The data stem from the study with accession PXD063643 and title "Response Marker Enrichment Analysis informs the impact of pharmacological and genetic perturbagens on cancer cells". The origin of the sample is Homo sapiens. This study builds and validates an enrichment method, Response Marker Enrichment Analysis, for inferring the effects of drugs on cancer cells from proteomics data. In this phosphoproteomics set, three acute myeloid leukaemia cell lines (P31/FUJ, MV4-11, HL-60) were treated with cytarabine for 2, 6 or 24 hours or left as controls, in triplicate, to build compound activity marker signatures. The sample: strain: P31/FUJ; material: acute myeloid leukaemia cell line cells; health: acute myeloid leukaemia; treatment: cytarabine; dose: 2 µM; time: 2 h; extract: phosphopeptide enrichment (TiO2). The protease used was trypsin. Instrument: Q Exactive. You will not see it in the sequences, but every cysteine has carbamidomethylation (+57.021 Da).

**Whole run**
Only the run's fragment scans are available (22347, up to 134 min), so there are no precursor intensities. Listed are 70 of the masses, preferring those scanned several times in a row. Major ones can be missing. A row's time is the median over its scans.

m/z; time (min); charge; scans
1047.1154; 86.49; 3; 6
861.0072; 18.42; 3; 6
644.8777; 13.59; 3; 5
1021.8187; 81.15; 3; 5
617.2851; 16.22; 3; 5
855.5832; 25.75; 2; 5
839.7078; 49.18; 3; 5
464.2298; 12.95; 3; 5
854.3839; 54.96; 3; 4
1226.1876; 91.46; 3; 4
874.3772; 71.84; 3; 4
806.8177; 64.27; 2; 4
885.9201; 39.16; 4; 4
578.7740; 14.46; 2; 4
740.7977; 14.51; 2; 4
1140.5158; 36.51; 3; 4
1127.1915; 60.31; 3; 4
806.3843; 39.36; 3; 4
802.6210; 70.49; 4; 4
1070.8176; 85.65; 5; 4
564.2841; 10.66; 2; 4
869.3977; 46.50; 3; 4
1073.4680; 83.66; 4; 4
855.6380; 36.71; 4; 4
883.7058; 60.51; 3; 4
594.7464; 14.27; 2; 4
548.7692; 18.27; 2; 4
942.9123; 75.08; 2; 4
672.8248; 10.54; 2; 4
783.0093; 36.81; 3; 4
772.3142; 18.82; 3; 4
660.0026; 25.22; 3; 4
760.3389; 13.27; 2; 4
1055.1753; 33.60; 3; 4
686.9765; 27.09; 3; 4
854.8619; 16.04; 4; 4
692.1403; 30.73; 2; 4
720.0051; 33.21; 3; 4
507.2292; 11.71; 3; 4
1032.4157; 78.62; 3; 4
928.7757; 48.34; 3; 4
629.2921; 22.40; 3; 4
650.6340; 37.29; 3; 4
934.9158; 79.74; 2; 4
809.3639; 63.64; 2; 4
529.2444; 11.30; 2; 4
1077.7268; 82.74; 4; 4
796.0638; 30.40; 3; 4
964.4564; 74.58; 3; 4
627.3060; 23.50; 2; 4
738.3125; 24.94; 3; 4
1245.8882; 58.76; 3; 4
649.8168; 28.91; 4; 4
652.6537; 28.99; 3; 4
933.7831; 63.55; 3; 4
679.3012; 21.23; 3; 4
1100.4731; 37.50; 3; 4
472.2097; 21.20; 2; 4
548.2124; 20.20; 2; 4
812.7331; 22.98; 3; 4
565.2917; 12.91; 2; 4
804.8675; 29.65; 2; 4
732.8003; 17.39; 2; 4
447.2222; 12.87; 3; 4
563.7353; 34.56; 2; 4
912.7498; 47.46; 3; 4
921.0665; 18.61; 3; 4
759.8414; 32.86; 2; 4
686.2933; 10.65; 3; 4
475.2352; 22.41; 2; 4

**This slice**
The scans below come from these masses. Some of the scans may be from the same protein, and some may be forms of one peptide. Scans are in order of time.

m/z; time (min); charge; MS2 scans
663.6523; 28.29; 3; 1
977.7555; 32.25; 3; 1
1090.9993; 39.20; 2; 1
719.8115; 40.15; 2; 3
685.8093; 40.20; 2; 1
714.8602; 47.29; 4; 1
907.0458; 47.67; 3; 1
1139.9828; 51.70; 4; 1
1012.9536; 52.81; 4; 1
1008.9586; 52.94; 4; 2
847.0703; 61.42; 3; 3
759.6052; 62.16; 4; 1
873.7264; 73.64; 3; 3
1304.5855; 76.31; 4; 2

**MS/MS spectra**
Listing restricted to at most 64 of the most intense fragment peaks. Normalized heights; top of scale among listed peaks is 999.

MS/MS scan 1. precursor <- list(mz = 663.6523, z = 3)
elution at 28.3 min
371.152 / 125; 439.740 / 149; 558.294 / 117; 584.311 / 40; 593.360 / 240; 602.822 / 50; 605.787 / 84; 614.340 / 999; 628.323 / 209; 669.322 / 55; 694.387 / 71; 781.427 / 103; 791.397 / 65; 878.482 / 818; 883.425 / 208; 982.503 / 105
Interpreted peaks: y5 = 593.360; y6 +T = 694.387; y7 +S = 781.427; y8 +P = 878.482; y8(2+) = 439.740; y12-H3PO4(2+) = 602.822; b4-H2O = 371.152; b7-H2O = 669.322
Interpretation: TDTAVQATGS[+79.9663]VPSTPIAHR
Conf.: 0.40
Alternatives: TDTAVQAT[+79.9663]GSVPSTPIAHR, 0.40; something else, 0.20
These differ only in where the modification sits.

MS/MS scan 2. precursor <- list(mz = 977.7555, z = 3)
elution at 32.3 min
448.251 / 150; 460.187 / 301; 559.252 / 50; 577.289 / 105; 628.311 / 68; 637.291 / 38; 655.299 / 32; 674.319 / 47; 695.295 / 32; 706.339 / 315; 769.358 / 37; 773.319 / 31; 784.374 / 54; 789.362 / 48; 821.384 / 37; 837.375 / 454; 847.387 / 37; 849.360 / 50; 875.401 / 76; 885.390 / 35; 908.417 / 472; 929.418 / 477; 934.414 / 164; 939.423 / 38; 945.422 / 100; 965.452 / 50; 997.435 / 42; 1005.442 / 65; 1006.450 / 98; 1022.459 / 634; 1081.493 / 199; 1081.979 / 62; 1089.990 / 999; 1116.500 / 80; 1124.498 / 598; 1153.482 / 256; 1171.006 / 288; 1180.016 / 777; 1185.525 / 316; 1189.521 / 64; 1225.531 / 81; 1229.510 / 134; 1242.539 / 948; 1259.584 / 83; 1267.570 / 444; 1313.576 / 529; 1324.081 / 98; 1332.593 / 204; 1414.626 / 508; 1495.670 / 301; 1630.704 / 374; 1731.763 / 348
Interpreted peaks: y4 = 448.251; y5 +E = 577.289; y6 +E = 706.339; y7 +M = 837.375; y8 +A = 908.417; y9 +N = 1022.459; y10 +Y = 1185.525; y11 +G = 1242.539; y12 +A = 1313.576; y13 +T = 1414.626; y15 +TD = 1630.704; y16 +T = 1731.763; y21(2+) = 1089.990; y9-NH3 = 1005.442; y11-NH3 = 1225.531; y19-NH3(2+) = 997.435; y21-NH3(2+) = 1081.493; y22-H3PO4(2+) = 1124.498; y25-H3PO4(2+) = 1267.570; b7-H3PO4 = 655.299; b11-H3PO4 = 965.452
Interpretation: VAESAQS[+79.9663]PAAAHTTDTAGYNAMEESVSR
Conf.: 0.98

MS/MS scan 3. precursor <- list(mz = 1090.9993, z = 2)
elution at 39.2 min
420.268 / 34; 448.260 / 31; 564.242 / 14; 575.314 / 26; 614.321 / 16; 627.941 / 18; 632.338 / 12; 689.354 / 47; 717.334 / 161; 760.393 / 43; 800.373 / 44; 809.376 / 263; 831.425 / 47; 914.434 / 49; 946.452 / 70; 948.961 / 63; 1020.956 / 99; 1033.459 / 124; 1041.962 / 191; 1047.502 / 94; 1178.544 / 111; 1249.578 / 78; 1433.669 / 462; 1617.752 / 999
Interpreted peaks: y6 = 575.314; y7 +N = 689.354; y8 +A = 760.393; y9 +A = 831.425; y10 +D = 946.452; y11 +T = 1047.502; y12 +M = 1178.544; y13 +A = 1249.578; y15 +PS = 1433.669; y15(2+) = 717.334; y17 +PS = 1617.752; y17(2+) = 809.376; y19(2+) +PL = 914.434; b5 = 564.242; y17-H2O(2+) = 800.373; y20-H3PO4(2+) = 948.961
Interpretation: VSS[+79.9663]PLPSPSAMTDAANSQAAAK
Conf.: 0.95

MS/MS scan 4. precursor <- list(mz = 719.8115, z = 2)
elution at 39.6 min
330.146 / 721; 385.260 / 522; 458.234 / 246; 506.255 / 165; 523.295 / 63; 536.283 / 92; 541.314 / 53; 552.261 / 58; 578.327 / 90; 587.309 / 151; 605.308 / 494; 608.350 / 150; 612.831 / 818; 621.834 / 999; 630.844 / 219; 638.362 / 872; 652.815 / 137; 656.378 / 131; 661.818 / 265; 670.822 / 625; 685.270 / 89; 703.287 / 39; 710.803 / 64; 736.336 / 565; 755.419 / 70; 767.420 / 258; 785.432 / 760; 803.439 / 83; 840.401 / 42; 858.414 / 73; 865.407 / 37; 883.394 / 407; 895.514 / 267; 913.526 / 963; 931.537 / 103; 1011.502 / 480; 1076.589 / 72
Interpreted peaks: y3 +PLR = 385.260; y4 +S[+79.9663] = 552.261; y6 +PS = 736.336; y7 +F = 883.394; y8 +K = 1011.502; y8(2+) = 506.255; b5 = 703.287; y5-H3PO4 = 541.314; y6-H3PO4 = 638.362; y7-H3PO4 = 785.432; y7-H2O = 865.407; y8-H3PO4 = 913.526; y9-H3PO4 = 1076.589; b3-H3PO4 = 330.146; b4-H3PO4 = 458.234; b5-H3PO4 = 605.308; b5-H2O = 685.270; prec-H3PO4(2+) = 670.822; prec-H2O(2+) = 710.803; PYKF internal = 536.283
Interpretation: S[+79.9663]PYKFPSS[+79.9663]PLR
Conf.: 0.90
Alternatives: S[+79.9663]PYKFPS[+79.9663]SPLR, 0.05
These differ only in where the modification sits.

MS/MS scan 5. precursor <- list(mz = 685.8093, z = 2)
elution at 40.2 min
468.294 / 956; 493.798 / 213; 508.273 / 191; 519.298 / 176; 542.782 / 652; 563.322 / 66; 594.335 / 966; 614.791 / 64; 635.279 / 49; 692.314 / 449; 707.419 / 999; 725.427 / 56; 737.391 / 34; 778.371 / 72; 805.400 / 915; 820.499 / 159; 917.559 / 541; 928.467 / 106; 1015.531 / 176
Interpreted peaks: y4 = 468.294; y6 +GS[+79.9663] = 692.314; y7 +I = 805.400; y9 +PI = 1015.531; y9(2+) = 508.273; y6-H3PO4 = 594.335; y7-H3PO4 = 707.419; y8-H3PO4 = 820.499; y9-H3PO4 = 917.559; y10-H3PO4(2+) = 542.782
Interpretation: STS[+79.9663]PIIGS[+79.9663]PPVR
Conf.: 0.95

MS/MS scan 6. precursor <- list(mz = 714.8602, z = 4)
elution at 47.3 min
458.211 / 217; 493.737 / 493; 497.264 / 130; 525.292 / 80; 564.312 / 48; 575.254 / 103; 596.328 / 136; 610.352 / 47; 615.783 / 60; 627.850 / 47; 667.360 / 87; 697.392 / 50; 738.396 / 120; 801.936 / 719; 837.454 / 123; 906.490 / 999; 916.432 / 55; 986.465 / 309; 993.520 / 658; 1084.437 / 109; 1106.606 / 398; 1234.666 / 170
Interpreted peaks: y5 = 525.292; y6 +A = 596.328; y7 +A = 667.360; y8 +A = 738.396; y10 +PA = 906.490; y11 +S = 993.520; y11(2+) = 497.264; y12 +L = 1106.606; y13 +Q = 1234.666; y17(2+) = 801.936; y18(2+) +A = 837.454; b13 = 1084.437; b13-H3PO4 = 986.465; PSALQL internal = 610.352
Interpretation: S[+79.9663]PPGAGGSPPGAAVAPSALQLSPAAAAAAAHR
Conf.: 0.55
Alternatives: SPPGAGGS[+79.9663]PPGAAVAPSALQLSPAAAAAAAHR, 0.30
These differ only in where the modification sits.

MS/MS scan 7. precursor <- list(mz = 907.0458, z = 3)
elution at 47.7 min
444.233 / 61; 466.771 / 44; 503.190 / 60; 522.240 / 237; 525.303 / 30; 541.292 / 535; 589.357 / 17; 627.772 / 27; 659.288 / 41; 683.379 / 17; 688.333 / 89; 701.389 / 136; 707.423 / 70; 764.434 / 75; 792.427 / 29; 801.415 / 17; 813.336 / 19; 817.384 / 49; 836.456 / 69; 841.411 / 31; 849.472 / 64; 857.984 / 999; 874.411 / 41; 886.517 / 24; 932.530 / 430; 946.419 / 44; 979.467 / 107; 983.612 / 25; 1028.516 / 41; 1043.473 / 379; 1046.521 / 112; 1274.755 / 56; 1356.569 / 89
Interpreted peaks: none
Interpretation: unknown

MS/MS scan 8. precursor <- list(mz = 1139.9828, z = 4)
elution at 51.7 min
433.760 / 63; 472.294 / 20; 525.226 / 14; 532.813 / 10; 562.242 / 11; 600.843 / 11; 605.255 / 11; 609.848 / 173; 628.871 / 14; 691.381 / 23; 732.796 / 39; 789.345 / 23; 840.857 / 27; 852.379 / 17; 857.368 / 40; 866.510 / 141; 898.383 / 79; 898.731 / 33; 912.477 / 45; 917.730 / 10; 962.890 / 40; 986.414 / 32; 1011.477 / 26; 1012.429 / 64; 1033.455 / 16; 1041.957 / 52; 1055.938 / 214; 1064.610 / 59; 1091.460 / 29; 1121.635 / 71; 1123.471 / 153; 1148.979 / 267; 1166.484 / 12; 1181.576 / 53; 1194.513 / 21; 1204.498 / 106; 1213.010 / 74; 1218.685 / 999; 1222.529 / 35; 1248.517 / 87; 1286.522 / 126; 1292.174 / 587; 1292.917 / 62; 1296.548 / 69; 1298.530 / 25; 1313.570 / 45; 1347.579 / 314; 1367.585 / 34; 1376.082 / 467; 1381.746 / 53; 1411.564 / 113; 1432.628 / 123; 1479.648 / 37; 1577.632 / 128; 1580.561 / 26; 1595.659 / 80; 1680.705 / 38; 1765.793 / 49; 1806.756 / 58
Interpreted peaks: y6 = 857.368; y7 +E = 986.414; y8 +H = 1123.471; y8(2+) = 562.242; y9 +V = 1222.529; y13 = 1680.705; y13(2+) = 840.857; y14(2+) +D = 898.383; y15(2+) +E = 962.890; y16(2+) +V = 1012.429; y17(2+) +S = 1055.938; y18(2+) +W = 1148.979; y19(2+) +Q = 1213.010; y20(2+) +A = 1248.517; y22(2+) +PT = 1347.579; y22(3+) = 898.731; y23(2+) +G = 1376.082; y23(3+) = 917.730; y24(2+) +L = 1432.628; b14 = 1580.561; b16 +LL = 1806.756; y19-NH3(2+) = 1204.498; y23-NH3(2+) = 1367.585; b15-H3PO4 = 1595.659; b17-H3PO4 = 1765.793
Interpretation: [+42.0106]-AEASS[+79.9663]DPGAEEREELLGPTAQWSVEDEEEAVHEQCQHER
Conf.: 0.50
Alternatives: [+42.0106]-AEAS[+79.9663]SDPGAEEREELLGPTAQWSVEDEEEAVHEQCQHER, 0.40
These differ only in where the modification sits.

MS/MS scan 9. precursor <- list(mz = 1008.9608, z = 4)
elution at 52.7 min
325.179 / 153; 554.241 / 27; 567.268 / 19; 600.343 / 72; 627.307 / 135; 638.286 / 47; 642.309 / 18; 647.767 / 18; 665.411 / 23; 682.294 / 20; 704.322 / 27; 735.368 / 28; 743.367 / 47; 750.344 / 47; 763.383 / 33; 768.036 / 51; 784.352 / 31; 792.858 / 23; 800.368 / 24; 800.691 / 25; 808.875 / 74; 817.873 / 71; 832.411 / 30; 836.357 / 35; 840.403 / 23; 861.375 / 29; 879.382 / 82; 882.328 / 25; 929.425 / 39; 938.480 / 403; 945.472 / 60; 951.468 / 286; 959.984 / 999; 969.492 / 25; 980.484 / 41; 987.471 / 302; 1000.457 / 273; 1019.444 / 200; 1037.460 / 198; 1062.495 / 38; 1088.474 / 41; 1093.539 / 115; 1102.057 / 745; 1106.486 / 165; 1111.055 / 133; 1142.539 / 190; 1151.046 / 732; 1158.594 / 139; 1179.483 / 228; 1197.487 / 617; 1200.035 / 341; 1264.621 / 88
Interpreted peaks: y4 = 567.268; y6 +PV = 763.383; y20(2+) = 1200.035; y20(3+) = 800.368; b7 = 750.344; b8 +E = 879.382; b10 +SA = 1037.460; b11 +C = 1197.487; b12(2+) +P = 647.767; b13(2+) +L = 704.322; b15(2+) +NL = 817.873; y6-H3PO4 = 665.411; y7-H3PO4 = 832.411; y20-H3PO4(2+) = 1151.046; y22-H3PO4(2+) = 1264.621; b8-H2O = 861.375; b10-H2O = 1019.444; b11-H2O = 1179.483; b15-H2O(2+) = 808.875
Interpretation: EGPTDHLESACPLNLPLQNNHTAADMYLS[+79.9663]PVRS[+79.9663]PK
Conf.: 0.70
Alternatives: EGPTDHLESACPLNLPLQNNHTAADMY[+79.9663]LSPVRS[+79.9663]PK, 0.10; EGPTDHLESACPLNLPLQNNHT[+79.9663]AADMYLSPVRS[+79.9663]PK, 0.05
These differ only in where the modification sits.

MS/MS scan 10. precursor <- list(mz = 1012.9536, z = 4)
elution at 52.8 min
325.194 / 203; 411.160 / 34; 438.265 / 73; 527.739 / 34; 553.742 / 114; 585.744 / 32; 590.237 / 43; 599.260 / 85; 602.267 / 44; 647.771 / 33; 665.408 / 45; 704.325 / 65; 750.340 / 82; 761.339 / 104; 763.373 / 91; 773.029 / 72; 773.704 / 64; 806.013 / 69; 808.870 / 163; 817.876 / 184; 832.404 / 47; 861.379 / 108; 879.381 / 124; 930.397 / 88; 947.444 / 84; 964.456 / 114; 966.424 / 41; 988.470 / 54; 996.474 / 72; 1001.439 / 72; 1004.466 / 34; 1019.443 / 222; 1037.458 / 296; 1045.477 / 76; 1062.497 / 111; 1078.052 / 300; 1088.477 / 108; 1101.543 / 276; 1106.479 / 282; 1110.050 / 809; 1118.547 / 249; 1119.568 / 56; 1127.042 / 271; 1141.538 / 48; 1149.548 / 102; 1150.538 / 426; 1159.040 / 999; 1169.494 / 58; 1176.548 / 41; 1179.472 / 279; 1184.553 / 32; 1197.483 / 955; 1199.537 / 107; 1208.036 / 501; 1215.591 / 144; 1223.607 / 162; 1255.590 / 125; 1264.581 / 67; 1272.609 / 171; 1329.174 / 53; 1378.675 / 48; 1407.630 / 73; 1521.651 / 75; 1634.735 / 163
Interpreted peaks: y3 +S[+79.9663]PK = 411.160; y6 +PVR = 763.373; y7 +S[+79.9663] = 930.397; y20(2+) = 1208.036; y21(2+) +L = 1264.581; b7 = 750.340; b8 +E = 879.381; b9 +S = 966.424; b10 +A = 1037.458; b11 +C = 1197.483; b12(2+) +P = 647.771; b13 +L = 1407.630; b13(2+) = 704.325; b14 +N = 1521.651; b14(2+) = 761.339; b15 +L = 1634.735; b15(2+) = 817.876; b23(2+) = 1255.590; y6-H3PO4 = 665.408; y7-H3PO4 = 832.404; y20-H3PO4(2+) = 1159.040; y20-NH3(2+) = 1199.537; y21-H3PO4(2+) = 1215.591; y22-H3PO4(2+) = 1272.609; y23-H3PO4(2+) = 1329.174; b8-H2O = 861.379; b10-H2O = 1019.443; b11-H2O = 1179.472; b11-H2O(2+) = 590.237; b15-H2O(2+) = 808.870; a11 = 1169.494; prec-H3PO4(4+) = 988.470
Interpretation: EGPTDHLESACPLNLPLQNNHTAADM[+15.9949]YLS[+79.9663]PVRS[+79.9663]PK
Conf.: 0.85
Alternatives: something else, 0.15

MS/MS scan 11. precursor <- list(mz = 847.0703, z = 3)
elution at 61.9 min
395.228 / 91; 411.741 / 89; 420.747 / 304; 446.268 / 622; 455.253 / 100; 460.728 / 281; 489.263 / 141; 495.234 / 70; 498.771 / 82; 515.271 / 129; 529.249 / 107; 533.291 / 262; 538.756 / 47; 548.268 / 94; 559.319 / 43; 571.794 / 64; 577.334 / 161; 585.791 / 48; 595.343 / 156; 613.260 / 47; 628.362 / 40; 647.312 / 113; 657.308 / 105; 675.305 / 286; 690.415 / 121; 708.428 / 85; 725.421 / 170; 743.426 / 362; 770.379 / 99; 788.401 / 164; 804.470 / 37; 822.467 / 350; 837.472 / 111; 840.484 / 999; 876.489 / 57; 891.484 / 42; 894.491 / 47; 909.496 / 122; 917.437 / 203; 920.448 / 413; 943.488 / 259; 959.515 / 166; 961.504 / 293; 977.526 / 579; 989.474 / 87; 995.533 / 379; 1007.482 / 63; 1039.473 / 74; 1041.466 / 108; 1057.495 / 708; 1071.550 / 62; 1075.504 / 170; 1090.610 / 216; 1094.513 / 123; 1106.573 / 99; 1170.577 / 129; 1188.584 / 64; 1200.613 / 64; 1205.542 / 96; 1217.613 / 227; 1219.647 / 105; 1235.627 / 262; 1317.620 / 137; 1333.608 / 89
Interpreted peaks: y4 = 446.268; y5 +S = 533.291; y7 +PL = 743.426; y8 +P = 840.484; y8(2+) = 420.747; y9 +S[+79.9663] = 1007.482; y10 +S = 1094.513; b6 = 675.305; b7 +L = 788.401; b8 +E = 917.437; b10 +GT = 1075.504; b11 +I = 1188.584; b12 +E = 1317.620; y6-H2O = 628.362; y7-H2O = 725.421; y8-H2O = 822.467; y8-H2O(2+) = 411.741; y9-H3PO4 = 909.496; y9-H2O = 989.474; y9-H3PO4(2+) = 455.253; y9-H2O(2+) = 495.234; y10-H3PO4(2+) = 498.771; y10-H2O(2+) = 538.756; y11-NH3 = 1205.542; y12-H2O = 1333.608; b6-H3PO4 = 577.334; b6-H2O = 657.308; b7-H3PO4 = 690.415; b7-H2O = 770.379; b9-H3PO4 = 876.489; b10-H3PO4 = 977.526; b10-H2O = 1057.495; b11-H3PO4 = 1090.610; b11-H2O = 1170.577; b12-H3PO4 = 1219.647; a6 = 647.312; PSPL internal = 395.228
Interpretation: T[+79.9663]PSPLVLEGTIEQSS[+79.9663]PPLSPTTK
Conf.: 0.80
Alternatives: T[+79.9663]PSPLVLEGTIEQSSPPLS[+79.9663]PTTK, 0.10; TPS[+79.9663]PLVLEGTIEQSS[+79.9663]PPLSPTTK, 0.10
These differ only in where the modification sits.

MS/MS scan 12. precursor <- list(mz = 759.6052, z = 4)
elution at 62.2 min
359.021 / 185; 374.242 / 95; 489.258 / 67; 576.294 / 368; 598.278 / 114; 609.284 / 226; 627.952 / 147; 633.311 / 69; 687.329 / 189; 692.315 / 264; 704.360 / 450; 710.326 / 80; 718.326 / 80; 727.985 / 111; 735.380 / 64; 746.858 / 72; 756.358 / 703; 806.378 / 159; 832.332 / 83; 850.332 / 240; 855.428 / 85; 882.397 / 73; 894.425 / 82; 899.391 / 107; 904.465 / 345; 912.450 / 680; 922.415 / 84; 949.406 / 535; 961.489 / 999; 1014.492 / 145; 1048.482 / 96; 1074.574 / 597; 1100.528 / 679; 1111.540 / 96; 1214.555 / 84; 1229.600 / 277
Interpreted peaks: y3 +LNK = 374.242; y4 +D = 489.258; y5 +S = 576.294; y6 +Q = 704.360; y8 +SL = 904.465; y9 +G = 961.489; y10 +L = 1074.574; y6-NH3 = 687.329; b19-NH3(2+) = 899.391; PGSQLD internal = 598.278
Interpretation: TGSSS[+79.9663]PPGGPPKPGSQLDSM[+15.9949]LGSLQSDLNK
Conf.: 0.30
Alternatives: TGSSSPPGGPPKPGS[+79.9663]QLDSM[+15.9949]LGSLQSDLNK, 0.10; TGSS[+79.9663]SPPGGPPKPGSQLDSM[+15.9949]LGSLQSDLNK, 0.05; TGS[+79.9663]SSPPGGPPKPGSQLDSM[+15.9949]LGSLQSDLNK, 0.05; something else, 0.50
These differ only in where the modification sits.

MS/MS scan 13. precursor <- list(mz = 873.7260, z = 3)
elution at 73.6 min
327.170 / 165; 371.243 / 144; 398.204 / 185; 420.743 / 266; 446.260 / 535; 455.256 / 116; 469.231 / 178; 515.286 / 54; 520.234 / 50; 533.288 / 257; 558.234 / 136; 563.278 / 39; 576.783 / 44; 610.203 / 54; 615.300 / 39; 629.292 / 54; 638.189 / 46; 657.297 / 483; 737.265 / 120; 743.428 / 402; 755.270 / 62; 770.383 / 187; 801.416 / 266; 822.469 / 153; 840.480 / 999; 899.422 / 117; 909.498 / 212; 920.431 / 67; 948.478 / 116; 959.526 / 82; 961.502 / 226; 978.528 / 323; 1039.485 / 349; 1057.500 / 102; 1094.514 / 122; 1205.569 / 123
Interpreted peaks: y4 = 446.260; y5 +S = 533.288; y7 +PL = 743.428; y8 +P = 840.480; y8(2+) = 420.743; y10 +SS[+79.9663] = 1094.514; b6 = 755.270; y5-H2O = 515.286; y8-H2O = 822.469; y9-H3PO4 = 909.498; y9-H3PO4(2+) = 455.256; b5-H3PO4 = 558.234; b6-H3PO4 = 657.297; b6-H2O = 737.265; b7-H3PO4 = 770.383; b8-H3PO4 = 899.422; b10-H3PO4 = 1057.500
Interpretation: T[+79.9663]PS[+79.9663]PLVLEGTIEQSS[+79.9663]PPLSPTTK
Conf.: 0.95

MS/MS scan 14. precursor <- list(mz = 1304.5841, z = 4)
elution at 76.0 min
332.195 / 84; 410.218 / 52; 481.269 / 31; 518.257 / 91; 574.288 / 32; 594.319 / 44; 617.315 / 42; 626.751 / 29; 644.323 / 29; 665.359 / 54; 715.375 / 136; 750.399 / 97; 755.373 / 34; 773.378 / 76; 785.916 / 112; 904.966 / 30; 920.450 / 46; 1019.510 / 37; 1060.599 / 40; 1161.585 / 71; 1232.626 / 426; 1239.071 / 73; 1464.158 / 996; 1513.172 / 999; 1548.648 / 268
Interpreted peaks: none
Interpretation: unidentified

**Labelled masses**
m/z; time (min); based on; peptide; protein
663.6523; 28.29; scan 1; TDTAVQATGS[+79.9663]VPSTPIAHR (only a guess); NDE1, if the peptide is right
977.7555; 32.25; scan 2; VAESAQS[+79.9663]PAAAHTTDTAGYNAMEESVSR; BRCA1
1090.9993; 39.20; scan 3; VSS[+79.9663]PLPSPSAMTDAANSQAAAK; GATAD2B
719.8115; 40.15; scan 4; S[+79.9663]PYKFPSS[+79.9663]PLR (site uncertain); RB1
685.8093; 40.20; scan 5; STS[+79.9663]PIIGS[+79.9663]PPVR; PATL1 (or a close relative)
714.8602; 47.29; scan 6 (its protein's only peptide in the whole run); S[+79.9663]PPGAGGSPPGAAVAPSALQLSPAAAAAAAHR (site uncertain); IRX3 (rests on one peptide)
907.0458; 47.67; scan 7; no label; -
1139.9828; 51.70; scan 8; [+42.0106]-AEASS[+79.9663]DPGAEEREELLGPTAQWSVEDEEEAVHEQCQHER (site uncertain); LSP1
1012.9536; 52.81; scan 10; EGPTDHLESACPLNLPLQNNHTAADM[+15.9949]YLS[+79.9663]PVRS[+79.9663]PK; RB1
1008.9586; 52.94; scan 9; EGPTDHLESACPLNLPLQNNHTAADMYLS[+79.9663]PVRS[+79.9663]PK (site uncertain); RB1
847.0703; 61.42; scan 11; T[+79.9663]PSPLVLEGTIEQSS[+79.9663]PPLSPTTK (site uncertain); LSP1
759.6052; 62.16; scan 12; TGSSS[+79.9663]PPGGPPKPGSQLDSM[+15.9949]LGSLQSDLNK (only a guess); PXN, if the peptide is right
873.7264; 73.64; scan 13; T[+79.9663]PS[+79.9663]PLVLEGTIEQSS[+79.9663]PPLSPTTK; LSP1
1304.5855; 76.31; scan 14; no label; -

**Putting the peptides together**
- Scans 4, 9 and 10: 2 peptides of Retinoblastoma-associated protein (RB1, P06400). These scans cover residues 580-614 and 788-798 of its 928 residues.
- Scans 8, 11 and 13: 2 peptides of Lymphocyte-specific protein 1 (LSP1, P33241). These scans cover residues 2-40 and 175-197 of its 339 residues.